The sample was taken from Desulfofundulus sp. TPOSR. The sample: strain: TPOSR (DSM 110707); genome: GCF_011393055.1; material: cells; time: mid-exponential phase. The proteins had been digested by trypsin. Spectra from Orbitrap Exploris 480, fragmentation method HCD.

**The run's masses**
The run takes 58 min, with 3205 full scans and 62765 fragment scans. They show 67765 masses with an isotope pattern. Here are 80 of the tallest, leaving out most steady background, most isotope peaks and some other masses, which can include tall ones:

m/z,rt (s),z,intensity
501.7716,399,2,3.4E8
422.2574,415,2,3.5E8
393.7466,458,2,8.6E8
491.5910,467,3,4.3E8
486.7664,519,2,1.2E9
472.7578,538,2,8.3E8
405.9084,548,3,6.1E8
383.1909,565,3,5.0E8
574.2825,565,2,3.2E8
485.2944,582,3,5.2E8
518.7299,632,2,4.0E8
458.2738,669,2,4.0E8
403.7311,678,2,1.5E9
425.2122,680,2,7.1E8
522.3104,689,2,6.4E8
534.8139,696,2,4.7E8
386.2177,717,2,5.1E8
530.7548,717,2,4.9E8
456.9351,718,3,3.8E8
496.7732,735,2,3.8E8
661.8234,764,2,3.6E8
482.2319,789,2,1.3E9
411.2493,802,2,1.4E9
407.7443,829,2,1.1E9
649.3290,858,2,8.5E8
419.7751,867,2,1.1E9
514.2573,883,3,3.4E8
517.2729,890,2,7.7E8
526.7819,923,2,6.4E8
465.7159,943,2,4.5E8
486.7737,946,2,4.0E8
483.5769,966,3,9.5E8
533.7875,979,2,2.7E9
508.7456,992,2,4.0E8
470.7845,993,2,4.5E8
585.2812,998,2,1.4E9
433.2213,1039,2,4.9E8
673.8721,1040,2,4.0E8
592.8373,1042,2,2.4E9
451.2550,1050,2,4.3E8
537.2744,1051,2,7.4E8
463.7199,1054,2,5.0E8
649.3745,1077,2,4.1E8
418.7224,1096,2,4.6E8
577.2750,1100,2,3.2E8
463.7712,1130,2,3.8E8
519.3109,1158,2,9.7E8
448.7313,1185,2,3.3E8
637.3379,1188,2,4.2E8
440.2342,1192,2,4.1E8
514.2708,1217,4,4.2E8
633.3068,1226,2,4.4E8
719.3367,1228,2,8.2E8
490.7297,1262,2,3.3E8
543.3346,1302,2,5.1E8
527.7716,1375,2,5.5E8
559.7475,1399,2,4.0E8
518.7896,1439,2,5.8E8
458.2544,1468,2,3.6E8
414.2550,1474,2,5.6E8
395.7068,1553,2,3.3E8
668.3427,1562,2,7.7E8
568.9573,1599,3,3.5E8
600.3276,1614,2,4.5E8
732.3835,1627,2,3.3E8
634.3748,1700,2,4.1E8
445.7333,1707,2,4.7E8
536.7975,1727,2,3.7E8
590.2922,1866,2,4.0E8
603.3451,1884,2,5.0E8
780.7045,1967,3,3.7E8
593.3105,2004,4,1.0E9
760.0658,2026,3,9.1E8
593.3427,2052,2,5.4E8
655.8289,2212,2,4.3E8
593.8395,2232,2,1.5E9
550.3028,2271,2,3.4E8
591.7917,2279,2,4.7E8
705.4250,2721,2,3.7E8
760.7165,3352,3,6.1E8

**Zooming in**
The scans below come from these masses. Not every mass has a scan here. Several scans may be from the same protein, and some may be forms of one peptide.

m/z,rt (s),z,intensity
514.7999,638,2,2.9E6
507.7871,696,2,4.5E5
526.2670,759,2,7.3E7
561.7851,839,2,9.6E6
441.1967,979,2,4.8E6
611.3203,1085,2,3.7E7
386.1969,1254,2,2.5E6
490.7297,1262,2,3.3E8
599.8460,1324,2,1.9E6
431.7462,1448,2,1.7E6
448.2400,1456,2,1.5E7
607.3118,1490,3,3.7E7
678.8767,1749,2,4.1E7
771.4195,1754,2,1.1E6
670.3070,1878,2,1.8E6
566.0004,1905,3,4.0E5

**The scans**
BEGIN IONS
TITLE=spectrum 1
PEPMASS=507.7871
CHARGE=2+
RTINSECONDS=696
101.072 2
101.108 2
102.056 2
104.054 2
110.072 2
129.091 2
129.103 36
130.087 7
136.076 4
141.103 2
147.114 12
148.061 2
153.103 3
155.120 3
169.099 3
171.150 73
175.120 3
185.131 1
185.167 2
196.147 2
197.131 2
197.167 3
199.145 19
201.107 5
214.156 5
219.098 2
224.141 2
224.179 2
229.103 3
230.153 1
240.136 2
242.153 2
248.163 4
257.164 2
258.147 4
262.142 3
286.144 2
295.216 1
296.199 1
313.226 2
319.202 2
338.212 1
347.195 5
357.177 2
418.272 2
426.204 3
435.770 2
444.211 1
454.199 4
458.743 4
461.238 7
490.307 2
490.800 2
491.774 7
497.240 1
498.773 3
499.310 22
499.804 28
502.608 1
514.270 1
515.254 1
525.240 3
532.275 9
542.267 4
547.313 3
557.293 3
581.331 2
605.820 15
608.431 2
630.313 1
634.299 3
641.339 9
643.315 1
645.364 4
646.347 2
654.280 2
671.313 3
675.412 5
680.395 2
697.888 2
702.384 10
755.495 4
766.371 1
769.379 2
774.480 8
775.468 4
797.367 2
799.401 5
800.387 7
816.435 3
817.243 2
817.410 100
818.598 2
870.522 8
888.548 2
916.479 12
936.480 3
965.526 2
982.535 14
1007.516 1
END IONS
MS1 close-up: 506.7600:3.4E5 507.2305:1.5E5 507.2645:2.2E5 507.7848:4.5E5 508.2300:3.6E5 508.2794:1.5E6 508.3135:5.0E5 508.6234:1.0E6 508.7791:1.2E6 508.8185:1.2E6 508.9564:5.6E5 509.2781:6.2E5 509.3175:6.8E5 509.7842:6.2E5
Putative peptide: VVNGLANAEK
ID confidence: high
Could also be: none in contention
Protein: NAD(P)-dependent iron-only hydrogenase catalytic subunit (SAMN02745219_02958, A0A1M6KRP4, Desulfofundulus thermosubterraneus)
Fragment assignments:
101.108,imm K
102.056,imm E
129.103,y1-H2O
130.087,y1-NH3
147.114,y1
171.150,a2
199.145,b2
242.153,internal GLA
258.147,y2-H2O
347.195,y3
444.211,y4-NH3
461.238,y4
514.270,y5-H2O
515.254,y5-NH3
532.275,y5
645.364,y6
702.384,y7
799.401,y8-NH3

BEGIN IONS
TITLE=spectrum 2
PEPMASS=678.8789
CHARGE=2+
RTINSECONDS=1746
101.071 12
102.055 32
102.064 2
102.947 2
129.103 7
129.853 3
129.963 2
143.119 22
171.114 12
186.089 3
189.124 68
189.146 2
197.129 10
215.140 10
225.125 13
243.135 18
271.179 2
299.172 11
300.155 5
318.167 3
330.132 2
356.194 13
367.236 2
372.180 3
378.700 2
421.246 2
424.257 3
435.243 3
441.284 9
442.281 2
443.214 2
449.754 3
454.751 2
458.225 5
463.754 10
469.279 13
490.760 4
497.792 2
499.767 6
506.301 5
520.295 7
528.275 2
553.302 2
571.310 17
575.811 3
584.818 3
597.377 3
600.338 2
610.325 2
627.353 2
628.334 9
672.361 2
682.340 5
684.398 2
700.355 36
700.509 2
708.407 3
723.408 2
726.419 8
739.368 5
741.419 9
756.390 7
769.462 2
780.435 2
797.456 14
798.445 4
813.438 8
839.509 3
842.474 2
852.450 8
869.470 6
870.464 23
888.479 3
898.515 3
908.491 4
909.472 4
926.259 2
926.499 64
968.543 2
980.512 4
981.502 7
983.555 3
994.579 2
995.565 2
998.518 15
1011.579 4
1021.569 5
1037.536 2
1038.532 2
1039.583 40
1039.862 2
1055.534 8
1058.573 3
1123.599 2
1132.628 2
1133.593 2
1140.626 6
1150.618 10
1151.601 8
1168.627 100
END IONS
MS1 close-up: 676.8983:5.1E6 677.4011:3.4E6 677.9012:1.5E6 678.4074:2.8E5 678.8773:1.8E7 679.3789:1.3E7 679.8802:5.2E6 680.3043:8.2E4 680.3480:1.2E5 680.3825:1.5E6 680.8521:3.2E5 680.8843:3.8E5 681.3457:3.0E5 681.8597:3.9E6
Putative peptide: GIQGIKEAELEIG
ID confidence: high
Could also be: none in contention
Protein: NAD(P)-dependent iron-only hydrogenase catalytic subunit (SAMN02745219_02958, A0A1M6KRP4, Desulfofundulus thermosubterraneus)
Fragment assignments:
101.071,imm Q
102.055,imm E
143.119,a2
171.114,b2
186.089,internal QG
189.124,y2
215.140,internal EL-CO
225.125,internal EL-H2O
243.135,internal EL
271.179,a3
299.172,b3
300.155,y3-H2O
318.167,y3
330.132,internal EAE
356.194,b4
372.180,internal ELE
441.284,a5
443.214,internal EAEL
454.751,b9-H2O++
458.225,internal KEAE
463.754,b9++
469.279,b5
520.295,b10++
575.811,b11-H2O++
584.818,b11++
597.377,b6
708.407,b7-H2O
726.419,b7
769.462,a8
780.435,b8-NH3
797.456,b8
870.464,y8-H2O
888.479,y8
908.491,b9-H2O
909.472,b9-NH3
926.499,b9
983.555,y9-H2O
1021.569,b10-H2O
1039.583,b10
1058.573,y10
1140.626,a11
1150.618,b11-H2O
1151.601,b11-NH3
1168.627,b11

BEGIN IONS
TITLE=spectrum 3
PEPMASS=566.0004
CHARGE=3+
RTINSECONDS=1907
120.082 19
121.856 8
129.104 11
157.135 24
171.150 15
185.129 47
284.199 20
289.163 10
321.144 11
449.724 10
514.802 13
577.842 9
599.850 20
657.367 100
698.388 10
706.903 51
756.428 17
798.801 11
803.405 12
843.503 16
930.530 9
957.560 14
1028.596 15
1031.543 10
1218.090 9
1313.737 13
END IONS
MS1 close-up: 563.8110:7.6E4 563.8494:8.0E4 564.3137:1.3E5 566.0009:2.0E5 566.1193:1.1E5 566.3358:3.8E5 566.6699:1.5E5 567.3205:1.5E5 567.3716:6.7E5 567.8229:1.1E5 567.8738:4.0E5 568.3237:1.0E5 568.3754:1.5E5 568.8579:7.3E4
Putative peptide: LAVVN[Deamidated]GLANAEKLINR
ID confidence: high
Could also be: none in contention
Protein: NAD(P)-dependent iron-only hydrogenase catalytic subunit (SAMN02745219_02958, A0A1M6KRP4, Desulfofundulus thermosubterraneus)
Fragment assignments:
157.135,a2
185.129,b2
284.199,b3
289.163,y2
514.802,y9++
599.850,y11++
657.367,y12++
698.388,y13-NH3++
706.903,y13++
756.428,y14++
843.503,y7
957.560,y8
1028.596,y9
1313.737,y12

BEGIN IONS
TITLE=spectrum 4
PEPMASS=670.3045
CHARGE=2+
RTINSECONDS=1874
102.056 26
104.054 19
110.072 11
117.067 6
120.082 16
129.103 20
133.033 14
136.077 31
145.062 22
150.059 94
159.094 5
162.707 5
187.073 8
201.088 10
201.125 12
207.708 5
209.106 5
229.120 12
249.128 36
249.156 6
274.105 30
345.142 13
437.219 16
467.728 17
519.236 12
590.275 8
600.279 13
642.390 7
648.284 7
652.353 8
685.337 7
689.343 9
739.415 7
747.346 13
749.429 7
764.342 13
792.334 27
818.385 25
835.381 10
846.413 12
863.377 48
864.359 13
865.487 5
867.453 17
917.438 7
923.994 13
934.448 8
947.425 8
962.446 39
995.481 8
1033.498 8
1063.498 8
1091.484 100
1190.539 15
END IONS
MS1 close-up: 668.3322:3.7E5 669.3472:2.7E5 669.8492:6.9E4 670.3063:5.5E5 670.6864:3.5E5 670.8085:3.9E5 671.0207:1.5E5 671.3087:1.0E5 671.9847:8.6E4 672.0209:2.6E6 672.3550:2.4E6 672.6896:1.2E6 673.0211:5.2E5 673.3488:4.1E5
Putative peptide: SGEAFYHAVEVM
ID confidence: high
Could also be: none in contention
Protein: NAD(P)-dependent iron-only hydrogenase catalytic subunit (SAMN02745219_02958, A0A1M6KRP4, Desulfofundulus thermosubterraneus)
Fragment assignments:
102.056,imm E
104.054,imm M
110.072,imm H
117.067,a2
120.082,imm F
136.077,imm Y
145.062,b2
150.059,y1
187.073,internal GE
201.088,internal EA
201.125,internal VE-CO
209.106,internal HA
229.120,internal VE
249.128,y2
274.105,b3
345.142,b4
437.219,internal HAVE
519.236,internal AFYH
685.337,y6
764.342,a7
792.334,b7
835.381,a8
863.377,b8
934.448,a9
962.446,b9
1091.484,b10

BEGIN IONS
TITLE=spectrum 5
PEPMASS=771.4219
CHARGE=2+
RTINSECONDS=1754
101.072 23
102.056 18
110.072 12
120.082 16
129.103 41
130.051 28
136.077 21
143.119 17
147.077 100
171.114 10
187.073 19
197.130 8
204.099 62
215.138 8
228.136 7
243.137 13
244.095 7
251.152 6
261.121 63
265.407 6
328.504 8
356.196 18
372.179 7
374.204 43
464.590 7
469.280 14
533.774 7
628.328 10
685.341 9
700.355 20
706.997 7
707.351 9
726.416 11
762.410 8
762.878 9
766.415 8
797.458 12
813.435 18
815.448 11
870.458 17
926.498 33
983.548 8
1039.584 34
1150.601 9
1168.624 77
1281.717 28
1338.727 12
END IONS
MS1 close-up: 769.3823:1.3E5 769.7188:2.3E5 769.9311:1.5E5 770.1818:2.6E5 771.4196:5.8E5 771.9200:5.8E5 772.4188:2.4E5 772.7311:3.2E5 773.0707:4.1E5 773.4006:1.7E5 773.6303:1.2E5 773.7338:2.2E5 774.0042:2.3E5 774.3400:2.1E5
Relative to scan 2, the neutral mass is about 185.09 Da heavier. The peaks in common include scan 2's b2, b4, b5, b7, b8, b9, b10 and b11. Moved by the same mass: scan 2's y2 to 374.204 (y4 here).
Putative peptide: GIQGIKEAELEIGGQ
ID confidence: fairly high
Could also be: none in contention
Protein: NAD(P)-dependent iron-only hydrogenase catalytic subunit (SAMN02745219_02958, A0A1M6KRP4, Desulfofundulus thermosubterraneus)
Fragment assignments:
101.072,imm Q
102.056,imm E
130.051,y1-NH3
143.119,a2
147.077,y1
171.114,b2
187.073,y2-NH3
204.099,y2
215.138,internal EL-CO
228.136,internal IGG
243.137,internal EL
244.095,y3-NH3
261.121,y3
356.196,b4
372.179,internal ELE
374.204,y4
469.280,b5
726.416,b7
762.410,precursor-H2O++
797.458,b8
926.498,b9
1039.584,b10
1168.624,b11
1281.717,b12
1338.727,b13

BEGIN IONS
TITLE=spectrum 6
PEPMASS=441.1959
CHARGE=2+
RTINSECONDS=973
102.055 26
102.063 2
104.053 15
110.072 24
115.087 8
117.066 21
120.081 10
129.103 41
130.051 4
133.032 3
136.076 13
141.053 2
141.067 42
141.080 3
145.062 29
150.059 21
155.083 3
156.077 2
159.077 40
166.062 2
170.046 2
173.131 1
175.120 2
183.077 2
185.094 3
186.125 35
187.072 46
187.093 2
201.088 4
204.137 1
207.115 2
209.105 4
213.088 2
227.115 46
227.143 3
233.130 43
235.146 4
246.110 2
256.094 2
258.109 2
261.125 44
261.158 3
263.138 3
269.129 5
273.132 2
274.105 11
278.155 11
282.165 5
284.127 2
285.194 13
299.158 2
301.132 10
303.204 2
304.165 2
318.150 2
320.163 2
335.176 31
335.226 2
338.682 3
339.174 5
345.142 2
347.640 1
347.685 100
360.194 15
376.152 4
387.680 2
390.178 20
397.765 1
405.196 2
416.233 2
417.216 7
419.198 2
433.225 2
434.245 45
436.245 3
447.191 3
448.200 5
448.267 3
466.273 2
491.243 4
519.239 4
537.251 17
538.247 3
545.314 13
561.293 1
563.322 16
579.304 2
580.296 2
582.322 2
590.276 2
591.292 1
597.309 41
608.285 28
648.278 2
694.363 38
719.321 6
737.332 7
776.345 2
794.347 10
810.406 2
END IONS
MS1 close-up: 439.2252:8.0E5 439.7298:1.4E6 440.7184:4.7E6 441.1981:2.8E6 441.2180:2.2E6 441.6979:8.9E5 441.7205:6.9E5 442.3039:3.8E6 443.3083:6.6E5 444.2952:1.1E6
Relative to scan 4, the neutral mass is about 458.22 Da lighter. Recurring here: that scan's b2, b3 and b4. Moved by the same mass: that scan's y6 to 227.115 (y2 here).
Putative peptide: SGEAFYHA
ID confidence: high
Could also be: none in contention
Protein: NAD(P)-dependent iron-only hydrogenase catalytic subunit (SAMN02745219_02958, A0A1M6KRP4, Desulfofundulus thermosubterraneus)
Fragment assignments:
102.055,imm E
110.072,imm H
117.066,a2
120.081,imm F
136.076,imm Y
145.062,b2
209.105,y2-H2O
227.115,y2
246.110,a3
256.094,b3-H2O
258.109,internal GEA
269.129,y4++
274.105,b3
345.142,b4
390.178,y3
448.200,internal FYH
519.239,y4-H2O
537.251,y4
608.285,y5
719.321,y6-H2O
737.332,y6
776.345,y7-H2O
794.347,y7

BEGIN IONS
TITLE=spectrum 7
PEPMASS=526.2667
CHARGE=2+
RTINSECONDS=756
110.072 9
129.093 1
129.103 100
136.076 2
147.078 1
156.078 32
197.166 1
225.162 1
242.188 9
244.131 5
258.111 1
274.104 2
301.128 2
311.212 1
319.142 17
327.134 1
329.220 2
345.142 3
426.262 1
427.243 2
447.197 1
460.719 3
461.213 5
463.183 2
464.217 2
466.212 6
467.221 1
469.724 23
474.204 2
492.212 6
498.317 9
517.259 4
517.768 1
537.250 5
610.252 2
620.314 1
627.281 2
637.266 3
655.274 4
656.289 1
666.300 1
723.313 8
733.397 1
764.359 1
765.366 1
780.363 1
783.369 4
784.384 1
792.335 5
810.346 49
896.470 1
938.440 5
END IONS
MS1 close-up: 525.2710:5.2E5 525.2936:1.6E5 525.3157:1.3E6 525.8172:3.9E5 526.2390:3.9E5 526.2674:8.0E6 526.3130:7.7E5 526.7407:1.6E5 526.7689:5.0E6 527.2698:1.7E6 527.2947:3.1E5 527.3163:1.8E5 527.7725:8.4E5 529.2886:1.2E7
Putative peptide: IKSGEAFYH
ID confidence: high
Could also be: none in contention
Protein: NAD(P)-dependent iron-only hydrogenase catalytic subunit (SAMN02745219_02958, A0A1M6KRP4, Desulfofundulus thermosubterraneus)
Fragment assignments:
110.072,imm H
136.076,imm Y
156.078,y1
225.162,b2-NH3
242.188,b2
258.111,internal GEA
274.104,internal SGE
311.212,b3-H2O
319.142,y2
329.220,b3
345.142,internal SGEA
460.719,y8-H2O++
461.213,y8-NH3++
466.212,y3
469.724,y8++
517.259,precursor-H2O++
537.250,y4
723.313,y6
733.397,b7
792.335,y7-H2O
810.346,y7
938.440,y8

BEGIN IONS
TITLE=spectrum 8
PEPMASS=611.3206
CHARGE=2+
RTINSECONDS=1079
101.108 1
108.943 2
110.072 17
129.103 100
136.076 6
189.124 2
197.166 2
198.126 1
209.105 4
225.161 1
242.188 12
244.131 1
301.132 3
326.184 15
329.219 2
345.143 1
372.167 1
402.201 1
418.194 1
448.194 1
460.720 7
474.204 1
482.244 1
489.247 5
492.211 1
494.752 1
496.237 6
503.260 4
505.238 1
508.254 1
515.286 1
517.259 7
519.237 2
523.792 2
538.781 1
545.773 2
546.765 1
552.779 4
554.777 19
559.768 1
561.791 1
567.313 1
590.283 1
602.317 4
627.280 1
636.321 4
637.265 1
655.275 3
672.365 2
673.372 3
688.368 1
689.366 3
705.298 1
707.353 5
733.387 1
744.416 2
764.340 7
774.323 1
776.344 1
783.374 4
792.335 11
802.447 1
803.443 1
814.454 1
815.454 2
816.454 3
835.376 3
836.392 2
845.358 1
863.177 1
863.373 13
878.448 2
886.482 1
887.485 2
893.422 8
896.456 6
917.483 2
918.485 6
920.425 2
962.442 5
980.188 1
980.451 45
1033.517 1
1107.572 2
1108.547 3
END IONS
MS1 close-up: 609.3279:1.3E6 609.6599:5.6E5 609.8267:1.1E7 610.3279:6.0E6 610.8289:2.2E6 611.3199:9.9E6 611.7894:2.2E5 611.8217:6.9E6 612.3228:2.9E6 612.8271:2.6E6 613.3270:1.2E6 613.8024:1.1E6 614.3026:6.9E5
Against scan 7, this peptide measures about 170.11 Da heavier. The peaks in common include that scan's b2, b3 and b7. Shifted by that mass: scan 7's y1 to 326.184 (y3 here), y2 to 489.247 (y4 here), y3 to 636.321 (y5 here), y4 to 707.353 (y6 here), y6 to 893.422 (y8 here).
Putative peptide: IKSGEAFYHAV
ID confidence: high
Could also be: none in contention
Protein: NAD(P)-dependent iron-only hydrogenase catalytic subunit (SAMN02745219_02958, A0A1M6KRP4, Desulfofundulus thermosubterraneus)
Fragment assignments:
101.108,imm K
110.072,imm H
136.076,imm Y
189.124,y2
209.105,internal HA
225.161,b2-NH3
242.188,b2
301.132,internal YH
326.184,y3
329.219,b3
345.143,internal SGEA
372.167,internal YHA
402.201,internal KSGE
489.247,y4
508.254,b9-H2O++
515.286,b5
517.259,b9++
519.237,internal AFYH
545.773,y10-H2O++
552.779,b10++
554.777,y10++
602.317,precursor-H2O++
636.321,y5
707.353,y6
733.387,b7
836.392,y7
878.448,b8-H2O
893.422,y8
896.456,b8
962.442,y9-H2O
980.451,y9
1033.517,b9
1108.547,y10

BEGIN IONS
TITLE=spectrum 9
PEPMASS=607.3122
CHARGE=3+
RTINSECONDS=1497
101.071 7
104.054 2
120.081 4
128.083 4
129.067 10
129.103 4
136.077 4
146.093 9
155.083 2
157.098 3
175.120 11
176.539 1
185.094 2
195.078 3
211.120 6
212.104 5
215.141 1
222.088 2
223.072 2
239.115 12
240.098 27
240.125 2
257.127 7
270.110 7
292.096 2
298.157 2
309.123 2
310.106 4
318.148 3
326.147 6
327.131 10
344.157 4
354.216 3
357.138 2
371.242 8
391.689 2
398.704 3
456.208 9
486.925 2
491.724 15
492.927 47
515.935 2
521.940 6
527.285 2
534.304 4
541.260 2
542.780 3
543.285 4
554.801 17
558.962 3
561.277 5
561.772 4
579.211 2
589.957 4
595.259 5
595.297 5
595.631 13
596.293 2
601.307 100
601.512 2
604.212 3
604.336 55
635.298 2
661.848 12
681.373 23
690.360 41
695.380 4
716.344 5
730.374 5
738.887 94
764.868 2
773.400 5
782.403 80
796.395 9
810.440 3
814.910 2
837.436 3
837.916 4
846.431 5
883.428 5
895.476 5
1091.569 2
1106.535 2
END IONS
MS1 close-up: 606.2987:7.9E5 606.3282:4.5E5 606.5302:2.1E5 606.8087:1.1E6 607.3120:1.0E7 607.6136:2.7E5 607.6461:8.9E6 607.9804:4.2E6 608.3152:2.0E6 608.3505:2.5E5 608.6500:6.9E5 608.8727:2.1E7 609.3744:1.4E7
Putative peptide: QQSPGDVGRVDFYPVR
ID confidence: high
Could also be: none in contention
Protein: NAD(P)-dependent iron-only hydrogenase catalytic subunit (SAMN02745219_02958, A0A1M6KRP4, Desulfofundulus thermosubterraneus)
Fragment assignments:
101.071,a1
120.081,imm F
129.103,internal VG-CO
136.077,imm Y
155.083,internal PG
157.098,internal VG
175.120,y1
185.094,internal SP
239.115,b2-H2O
240.098,b2-NH3
257.127,b2
270.110,internal PGD
326.147,b3-H2O
327.131,b3-NH3
344.157,b3
354.216,y3-NH3
371.242,y3
398.704,y6++
492.927,y13+++
521.940,y14+++
534.304,y4
554.801,y9++
561.277,b11-H2O++
601.307,precursor-H2O+++
604.336,y10++
635.298,b12-NH3++
661.848,y11++
681.373,y5
690.360,y12++
716.344,b13-H2O++
730.374,y13-NH3++
738.887,y13++
764.868,b14-H2O++
773.400,y14-H2O++
782.403,y14++
796.395,y6
837.916,y15-NH3++
846.431,y15++
895.476,y7
1091.569,y9-NH3

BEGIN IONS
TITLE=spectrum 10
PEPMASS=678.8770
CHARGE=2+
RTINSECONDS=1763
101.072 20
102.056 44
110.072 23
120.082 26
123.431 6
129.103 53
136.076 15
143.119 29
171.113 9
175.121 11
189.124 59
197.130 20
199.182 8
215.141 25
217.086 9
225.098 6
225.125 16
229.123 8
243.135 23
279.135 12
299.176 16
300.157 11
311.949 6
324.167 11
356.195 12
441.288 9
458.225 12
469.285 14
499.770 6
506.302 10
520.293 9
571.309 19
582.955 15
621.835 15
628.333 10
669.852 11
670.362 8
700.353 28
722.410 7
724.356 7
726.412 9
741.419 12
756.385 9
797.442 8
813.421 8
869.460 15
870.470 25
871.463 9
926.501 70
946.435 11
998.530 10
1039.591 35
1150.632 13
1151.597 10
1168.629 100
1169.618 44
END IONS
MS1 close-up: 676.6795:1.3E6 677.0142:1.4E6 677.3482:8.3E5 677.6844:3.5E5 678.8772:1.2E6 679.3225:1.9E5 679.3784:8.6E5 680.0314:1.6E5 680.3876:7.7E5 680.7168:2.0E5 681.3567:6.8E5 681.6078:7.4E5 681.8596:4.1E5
Same precursor as scan 2 and at about the same time. Shared peaks include scan 2's b5, b7, b8, b9, b10, b10++, b11 and y2.
Putative peptide: GIQGIKEAELEIG
ID confidence: high
Could also be: none in contention
Protein: NAD(P)-dependent iron-only hydrogenase catalytic subunit (SAMN02745219_02958, A0A1M6KRP4, Desulfofundulus thermosubterraneus)
Fragment assignments:
101.072,imm Q
102.056,imm E
143.119,a2
171.113,b2
189.124,y2
215.141,internal EL-CO
225.125,internal EL-H2O
243.135,internal EL
299.176,b3
300.157,y3-H2O
356.195,b4
441.288,a5
458.225,internal KEAE
469.285,b5
520.293,b10++
670.362,precursor-NH3++
726.412,b7
797.442,b8
870.470,y8-H2O
871.463,y8-NH3
926.501,b9
1039.591,b10
1150.632,b11-H2O
1151.597,b11-NH3
1168.629,b11
1169.618,y11-NH3

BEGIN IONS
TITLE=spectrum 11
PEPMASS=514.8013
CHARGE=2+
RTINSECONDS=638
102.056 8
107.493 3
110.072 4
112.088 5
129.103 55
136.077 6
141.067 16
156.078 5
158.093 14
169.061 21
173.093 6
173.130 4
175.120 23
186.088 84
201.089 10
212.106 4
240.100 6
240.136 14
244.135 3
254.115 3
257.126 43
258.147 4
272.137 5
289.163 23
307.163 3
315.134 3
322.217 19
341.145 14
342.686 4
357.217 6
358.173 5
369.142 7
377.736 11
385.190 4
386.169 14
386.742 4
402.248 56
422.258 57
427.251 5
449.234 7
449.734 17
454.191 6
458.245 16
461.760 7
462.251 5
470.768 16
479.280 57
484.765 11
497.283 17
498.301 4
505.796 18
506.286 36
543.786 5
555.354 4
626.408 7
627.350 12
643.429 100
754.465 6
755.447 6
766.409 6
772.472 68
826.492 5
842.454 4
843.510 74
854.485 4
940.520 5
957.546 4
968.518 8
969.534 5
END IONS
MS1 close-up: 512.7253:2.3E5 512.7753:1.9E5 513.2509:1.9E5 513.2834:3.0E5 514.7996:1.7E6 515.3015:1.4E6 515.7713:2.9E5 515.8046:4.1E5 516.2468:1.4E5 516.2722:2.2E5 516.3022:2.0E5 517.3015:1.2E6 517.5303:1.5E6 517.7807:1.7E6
Against scan 3, the neutral mass is about 667.39 Da lighter. Shared peaks include scan 3's y2, y7 and y8.
Putative peptide: ANAEKLINR
ID confidence: high
Could also be: none in contention
Protein: NAD(P)-dependent iron-only hydrogenase catalytic subunit (SAMN02745219_02958, A0A1M6KRP4, Desulfofundulus thermosubterraneus)
Fragment assignments:
102.056,imm E
112.088,imm R-NH3
158.093,a2
169.061,b2-NH3
173.093,internal AE-CO
175.120,y1
186.088,b2
201.089,internal AE
240.100,b3-NH3
240.136,internal EK-H2O
257.126,b3
258.147,internal EK
272.137,y2-NH3
289.163,y2
315.134,internal NAE
322.217,y5++
358.173,a4
369.142,b4-NH3
377.736,y6-H2O++
386.169,b4
386.742,y6++
402.248,y3
422.258,y7++
470.768,y8-NH3++
479.280,y8++
505.796,precursor-H2O++
506.286,precursor-NH3++
626.408,y5-NH3
627.350,b6
643.429,y5
754.465,y6-H2O
755.447,y6-NH3
772.472,y6
843.510,y7
854.485,b8
940.520,y8-NH3
957.546,y8

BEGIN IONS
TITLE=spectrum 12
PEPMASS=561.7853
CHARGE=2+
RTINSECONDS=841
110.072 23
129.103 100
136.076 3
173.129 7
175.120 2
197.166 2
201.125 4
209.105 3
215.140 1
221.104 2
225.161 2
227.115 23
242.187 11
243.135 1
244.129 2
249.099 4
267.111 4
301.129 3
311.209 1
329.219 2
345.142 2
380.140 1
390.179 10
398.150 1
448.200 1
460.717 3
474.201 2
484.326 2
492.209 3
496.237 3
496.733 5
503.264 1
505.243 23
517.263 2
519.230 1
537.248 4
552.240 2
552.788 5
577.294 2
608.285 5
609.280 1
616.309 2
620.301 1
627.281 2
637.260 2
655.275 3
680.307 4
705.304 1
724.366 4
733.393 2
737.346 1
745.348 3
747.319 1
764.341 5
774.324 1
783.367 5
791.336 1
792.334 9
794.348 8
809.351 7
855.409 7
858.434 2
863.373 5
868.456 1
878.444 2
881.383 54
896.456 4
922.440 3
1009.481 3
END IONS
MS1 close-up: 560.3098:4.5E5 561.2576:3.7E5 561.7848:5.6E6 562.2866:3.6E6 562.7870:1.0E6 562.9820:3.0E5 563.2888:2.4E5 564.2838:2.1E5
Against scan 7, the neutral mass is about 71.04 Da heavier. Shared peaks include scan 7's b2, b3 and b7. Shifted by that mass: that scan's y1 to 227.115 (y2 here), y2 to 390.179 (y3 here), y3 to 537.248 (y4 here), y4 to 608.285 (y5 here), y6 to 794.348 (y7 here).
Putative peptide: IKSGEAFYHA
ID confidence: high
Could also be: none in contention
Protein: NAD(P)-dependent iron-only hydrogenase catalytic subunit (SAMN02745219_02958, A0A1M6KRP4, Desulfofundulus thermosubterraneus)
Fragment assignments:
110.072,imm H
136.076,imm Y
209.105,y2-H2O
225.161,b2-NH3
227.115,y2
242.187,b2
301.129,internal YH
311.209,b3-H2O
329.219,b3
345.142,internal SGEA
390.179,y3
448.200,internal FYH
496.237,y9-H2O++
496.733,y9-NH3++
505.243,y9++
517.263,b9++
537.248,y4
608.285,y5
733.393,b7
794.348,y7
863.373,y8-H2O
868.456,a8
878.444,b8-H2O
881.383,y8
896.456,b8
1009.481,y9

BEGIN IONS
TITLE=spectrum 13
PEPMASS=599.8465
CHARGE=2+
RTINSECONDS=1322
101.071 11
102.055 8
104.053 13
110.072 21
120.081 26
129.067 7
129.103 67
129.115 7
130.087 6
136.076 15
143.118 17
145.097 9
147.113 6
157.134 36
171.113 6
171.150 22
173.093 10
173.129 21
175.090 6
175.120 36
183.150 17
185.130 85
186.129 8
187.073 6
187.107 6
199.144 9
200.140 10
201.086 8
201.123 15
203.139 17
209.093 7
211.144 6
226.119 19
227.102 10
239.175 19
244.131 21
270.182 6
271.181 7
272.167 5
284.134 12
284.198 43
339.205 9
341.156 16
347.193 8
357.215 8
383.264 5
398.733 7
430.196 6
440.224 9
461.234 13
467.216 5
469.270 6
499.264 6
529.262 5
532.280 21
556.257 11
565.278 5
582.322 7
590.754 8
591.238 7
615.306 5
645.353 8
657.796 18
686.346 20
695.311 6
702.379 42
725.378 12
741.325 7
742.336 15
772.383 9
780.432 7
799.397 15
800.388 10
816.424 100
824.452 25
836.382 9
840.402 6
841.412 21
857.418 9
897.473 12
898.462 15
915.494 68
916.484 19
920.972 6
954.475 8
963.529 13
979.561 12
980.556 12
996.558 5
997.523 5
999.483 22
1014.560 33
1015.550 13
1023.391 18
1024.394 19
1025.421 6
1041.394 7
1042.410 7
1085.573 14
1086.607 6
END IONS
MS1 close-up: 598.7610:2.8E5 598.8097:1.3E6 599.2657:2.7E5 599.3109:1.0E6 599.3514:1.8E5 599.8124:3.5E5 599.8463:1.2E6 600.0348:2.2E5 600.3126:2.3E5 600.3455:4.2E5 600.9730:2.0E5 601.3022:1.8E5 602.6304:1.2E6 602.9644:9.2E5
Relative to scan 1, this peptide measures about 184.12 Da heavier. Recurring here: scan 1's y1, y3, y4, y5, y6 and y7. Shifted by that mass: scan 1's b2 to 383.264 (b4 here).
Putative peptide: LAVVNGLANAEK
ID confidence: high
Could also be: none in contention
Protein: NAD(P)-dependent iron-only hydrogenase catalytic subunit (SAMN02745219_02958, A0A1M6KRP4, Desulfofundulus thermosubterraneus)
Fragment assignments:
102.055,imm E
129.103,y1-H2O
130.087,y1-NH3
147.113,y1
157.134,a2
185.130,b2
270.182,internal AVV
284.198,b3
347.193,y3
383.264,b4
461.234,y4
499.264,y10-NH3++
532.280,y5
645.353,y6
702.379,y7
799.397,y8-NH3
816.424,y8
897.473,y9-H2O
898.462,y9-NH3
915.494,y9
996.558,y10-H2O
997.523,y10-NH3
1014.560,y10

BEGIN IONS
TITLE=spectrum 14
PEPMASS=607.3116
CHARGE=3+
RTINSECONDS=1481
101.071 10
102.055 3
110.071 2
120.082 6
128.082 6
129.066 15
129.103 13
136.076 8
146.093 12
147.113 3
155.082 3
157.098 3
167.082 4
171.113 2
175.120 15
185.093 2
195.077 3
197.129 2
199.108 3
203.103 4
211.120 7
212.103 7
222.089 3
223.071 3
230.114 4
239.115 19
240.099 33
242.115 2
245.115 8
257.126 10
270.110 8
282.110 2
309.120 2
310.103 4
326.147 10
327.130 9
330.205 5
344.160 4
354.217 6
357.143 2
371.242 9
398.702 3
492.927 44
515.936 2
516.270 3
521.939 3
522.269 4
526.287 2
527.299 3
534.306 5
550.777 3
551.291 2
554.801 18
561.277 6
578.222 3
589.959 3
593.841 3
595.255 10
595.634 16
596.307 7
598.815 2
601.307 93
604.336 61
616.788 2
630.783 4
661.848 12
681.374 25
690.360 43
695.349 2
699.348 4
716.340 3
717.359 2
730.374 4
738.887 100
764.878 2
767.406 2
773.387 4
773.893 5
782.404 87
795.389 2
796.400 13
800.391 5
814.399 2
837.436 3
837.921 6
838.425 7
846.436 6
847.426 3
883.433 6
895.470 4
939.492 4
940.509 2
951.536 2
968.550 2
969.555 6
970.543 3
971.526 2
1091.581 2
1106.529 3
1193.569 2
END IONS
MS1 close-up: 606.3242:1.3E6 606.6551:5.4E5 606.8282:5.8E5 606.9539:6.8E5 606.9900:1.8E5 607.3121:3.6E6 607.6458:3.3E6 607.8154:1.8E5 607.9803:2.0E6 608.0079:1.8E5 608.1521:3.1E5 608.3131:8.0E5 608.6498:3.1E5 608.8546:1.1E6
Same precursor as scan 9 and at about the same time. Recurring here: scan 9's y10++, y11++, y12++, y13++, y13+++, y14++, y14+++ and y15++.
Putative peptide: QQSPGDVGRVDFYPVR
ID confidence: high
Could also be: none in contention
Protein: NAD(P)-dependent iron-only hydrogenase catalytic subunit (SAMN02745219_02958, A0A1M6KRP4, Desulfofundulus thermosubterraneus)
Fragment assignments:
101.071,a1
120.082,imm F
129.103,internal VG-CO
136.076,imm Y
155.082,internal PG
157.098,internal VG
167.082,internal SP-H2O
175.120,y1
185.093,internal SP
197.129,internal PV
239.115,b2-H2O
240.099,b2-NH3
242.115,internal SPG
257.126,b2
270.110,internal PGD
326.147,b3-H2O
327.130,b3-NH3
344.160,b3
354.217,y3-NH3
357.143,internal SPGD
371.242,y3
398.702,y6++
492.927,y13+++
521.939,y14+++
522.269,y14+++ iso1
526.287,y8++
534.306,y4
554.801,y9++
561.277,b11-H2O++
595.255,b6-H2O
601.307,precursor-H2O+++
604.336,y10++
661.848,y11++
681.374,y5
690.360,y12++
716.340,b13-H2O++
730.374,y13-NH3++
738.887,y13++
773.893,y14-NH3++
782.404,y14++
796.400,y6
814.399,b15-H2O++
837.921,y15-NH3++
838.425,y15-NH3++ iso1
846.436,y15++
895.470,y7

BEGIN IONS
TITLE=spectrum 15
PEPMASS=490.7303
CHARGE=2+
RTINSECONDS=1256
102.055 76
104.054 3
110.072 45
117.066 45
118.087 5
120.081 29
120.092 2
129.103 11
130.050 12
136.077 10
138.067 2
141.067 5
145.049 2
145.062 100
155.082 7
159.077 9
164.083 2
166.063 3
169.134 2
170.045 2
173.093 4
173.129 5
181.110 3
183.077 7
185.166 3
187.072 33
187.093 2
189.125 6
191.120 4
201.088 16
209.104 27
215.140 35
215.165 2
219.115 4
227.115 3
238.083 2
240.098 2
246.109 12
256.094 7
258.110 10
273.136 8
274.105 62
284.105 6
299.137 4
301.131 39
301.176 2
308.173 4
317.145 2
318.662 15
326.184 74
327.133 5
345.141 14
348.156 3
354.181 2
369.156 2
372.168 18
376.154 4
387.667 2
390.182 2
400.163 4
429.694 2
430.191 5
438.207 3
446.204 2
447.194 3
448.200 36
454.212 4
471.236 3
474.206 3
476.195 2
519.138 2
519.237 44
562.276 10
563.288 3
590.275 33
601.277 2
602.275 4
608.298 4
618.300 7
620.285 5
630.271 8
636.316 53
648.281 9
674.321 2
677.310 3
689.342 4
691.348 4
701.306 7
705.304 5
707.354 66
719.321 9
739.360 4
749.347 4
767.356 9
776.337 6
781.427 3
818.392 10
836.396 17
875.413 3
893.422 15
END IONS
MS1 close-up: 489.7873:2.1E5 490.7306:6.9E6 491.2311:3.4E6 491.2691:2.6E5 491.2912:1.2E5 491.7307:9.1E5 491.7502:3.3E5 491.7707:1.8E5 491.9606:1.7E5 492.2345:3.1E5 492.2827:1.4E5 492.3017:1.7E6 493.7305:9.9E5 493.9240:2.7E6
Relative to scan 6, the neutral mass is about 99.07 Da heavier. Recurring here: scan 6's b2, b3 and b4. Shifted by that mass, divided by the ion's charge: scan 6's y2 to 326.184 (y3 here), y4 to 636.316 (y5 here), y4++ to 318.662 (y5++ here), y5 to 707.354 (y6 here), y6 to 836.396 (y7 here).
Putative peptide: SGEAFYHAV
ID confidence: high
Could also be: none in contention
Protein: NAD(P)-dependent iron-only hydrogenase catalytic subunit (SAMN02745219_02958, A0A1M6KRP4, Desulfofundulus thermosubterraneus)
Fragment assignments:
102.055,imm E
110.072,imm H
117.066,a2
118.087,y1
120.081,imm F
136.077,imm Y
145.062,b2
159.077,internal GE-CO
173.093,internal EA-CO
181.110,internal HA-CO
183.077,internal EA-H2O
187.072,internal GE
189.125,y2
191.120,internal AF-CO
201.088,internal EA
209.104,internal HA
219.115,internal AF
240.098,internal GEA-H2O
246.109,a3
256.094,b3-H2O
258.110,internal GEA
273.136,internal YH-CO
274.105,b3
301.131,internal YH
308.173,y3-H2O
317.145,a4
318.662,y5++
326.184,y3
327.133,b4-H2O
345.141,b4
348.156,internal EAF
354.181,y6++
372.168,internal YHA
387.667,b7-H2O++
438.207,y8-H2O++
448.200,internal FYH
471.236,y4-H2O
519.237,internal AFYH
636.316,y5
707.354,y6
818.392,y7-H2O
836.396,y7
875.413,y8-H2O
893.422,y8

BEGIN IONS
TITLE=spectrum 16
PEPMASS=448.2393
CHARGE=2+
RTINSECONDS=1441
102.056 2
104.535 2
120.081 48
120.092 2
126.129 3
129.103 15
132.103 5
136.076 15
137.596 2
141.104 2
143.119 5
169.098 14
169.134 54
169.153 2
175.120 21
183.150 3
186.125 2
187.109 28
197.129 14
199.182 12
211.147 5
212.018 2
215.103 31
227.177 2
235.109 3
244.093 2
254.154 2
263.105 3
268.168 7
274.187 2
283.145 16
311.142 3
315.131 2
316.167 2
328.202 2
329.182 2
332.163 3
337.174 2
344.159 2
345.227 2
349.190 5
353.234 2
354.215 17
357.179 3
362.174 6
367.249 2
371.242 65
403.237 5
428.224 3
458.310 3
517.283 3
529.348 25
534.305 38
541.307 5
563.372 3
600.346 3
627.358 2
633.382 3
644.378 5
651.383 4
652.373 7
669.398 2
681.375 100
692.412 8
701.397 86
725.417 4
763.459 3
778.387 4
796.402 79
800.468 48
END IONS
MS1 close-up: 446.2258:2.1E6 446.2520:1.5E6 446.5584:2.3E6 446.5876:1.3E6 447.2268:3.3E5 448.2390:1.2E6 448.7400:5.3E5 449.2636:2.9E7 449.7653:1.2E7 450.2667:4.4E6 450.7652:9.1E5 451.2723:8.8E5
Compared with scan 14, the neutral mass is about 924.45 Da lighter. Shared peaks include that scan's y1, y3, y4, y5 and y6.
Putative peptide: VDFYPVR
ID confidence: high
Could also be: none in contention
Protein: NAD(P)-dependent iron-only hydrogenase catalytic subunit (SAMN02745219_02958, A0A1M6KRP4, Desulfofundulus thermosubterraneus)
Fragment assignments:
120.081,imm F
136.076,imm Y
169.134,internal PV-CO
175.120,y1
187.109,a2
197.129,internal PV
215.103,b2
235.109,internal DF-CO
263.105,internal DF
274.187,y2
283.145,internal FY-CO
311.142,internal FY
344.159,b3-H2O
354.215,y3-NH3
362.174,b3
371.242,y3
517.283,y4-NH3
534.305,y4
681.375,y5
778.387,y6-H2O
796.402,y6

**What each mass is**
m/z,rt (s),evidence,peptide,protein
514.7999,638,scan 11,ANAEKLINR,NAD(P)-dependent iron-only hydrogenase catalytic subunit (A0A1M6KRP4)
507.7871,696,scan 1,VVNGLANAEK,NAD(P)-dependent iron-only hydrogenase catalytic subunit (A0A1M6KRP4)
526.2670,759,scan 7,IKSGEAFYH,NAD(P)-dependent iron-only hydrogenase catalytic subunit (A0A1M6KRP4)
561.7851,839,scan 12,IKSGEAFYHA,NAD(P)-dependent iron-only hydrogenase catalytic subunit (A0A1M6KRP4)
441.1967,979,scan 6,SGEAFYHA,NAD(P)-dependent iron-only hydrogenase catalytic subunit (A0A1M6KRP4)
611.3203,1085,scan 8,IKSGEAFYHAV,NAD(P)-dependent iron-only hydrogenase catalytic subunit (A0A1M6KRP4)
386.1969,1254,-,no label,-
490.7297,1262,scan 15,SGEAFYHAV,NAD(P)-dependent iron-only hydrogenase catalytic subunit (A0A1M6KRP4)
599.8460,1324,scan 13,LAVVNGLANAEK,NAD(P)-dependent iron-only hydrogenase catalytic subunit (A0A1M6KRP4)
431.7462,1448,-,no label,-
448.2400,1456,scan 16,VDFYPVR,NAD(P)-dependent iron-only hydrogenase catalytic subunit (A0A1M6KRP4)
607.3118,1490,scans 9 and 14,QQSPGDVGRVDFYPVR,NAD(P)-dependent iron-only hydrogenase catalytic subunit (A0A1M6KRP4)
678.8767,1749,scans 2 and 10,GIQGIKEAELEIG,NAD(P)-dependent iron-only hydrogenase catalytic subunit (A0A1M6KRP4)
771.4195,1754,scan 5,GIQGIKEAELEIGGQ,NAD(P)-dependent iron-only hydrogenase catalytic subunit (A0A1M6KRP4)
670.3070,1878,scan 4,SGEAFYHAVEVM,NAD(P)-dependent iron-only hydrogenase catalytic subunit (A0A1M6KRP4)
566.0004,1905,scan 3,LAVVN[Deamidated]GLANAEKLINR,NAD(P)-dependent iron-only hydrogenase catalytic subunit (A0A1M6KRP4)

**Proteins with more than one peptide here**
- Scans 1, 2, 3, 4, 5, 6, 7, 8, 9, 10, 11, 12, 13, 14, 15 and 16: 14 peptides of NAD(P)-dependent iron-only hydrogenase catalytic subunit (SAMN02745219_02958, A0A1M6KRP4, Desulfofundulus thermosubterraneus). These scans cover residues 438-468 and 472-501 of its 678 residues.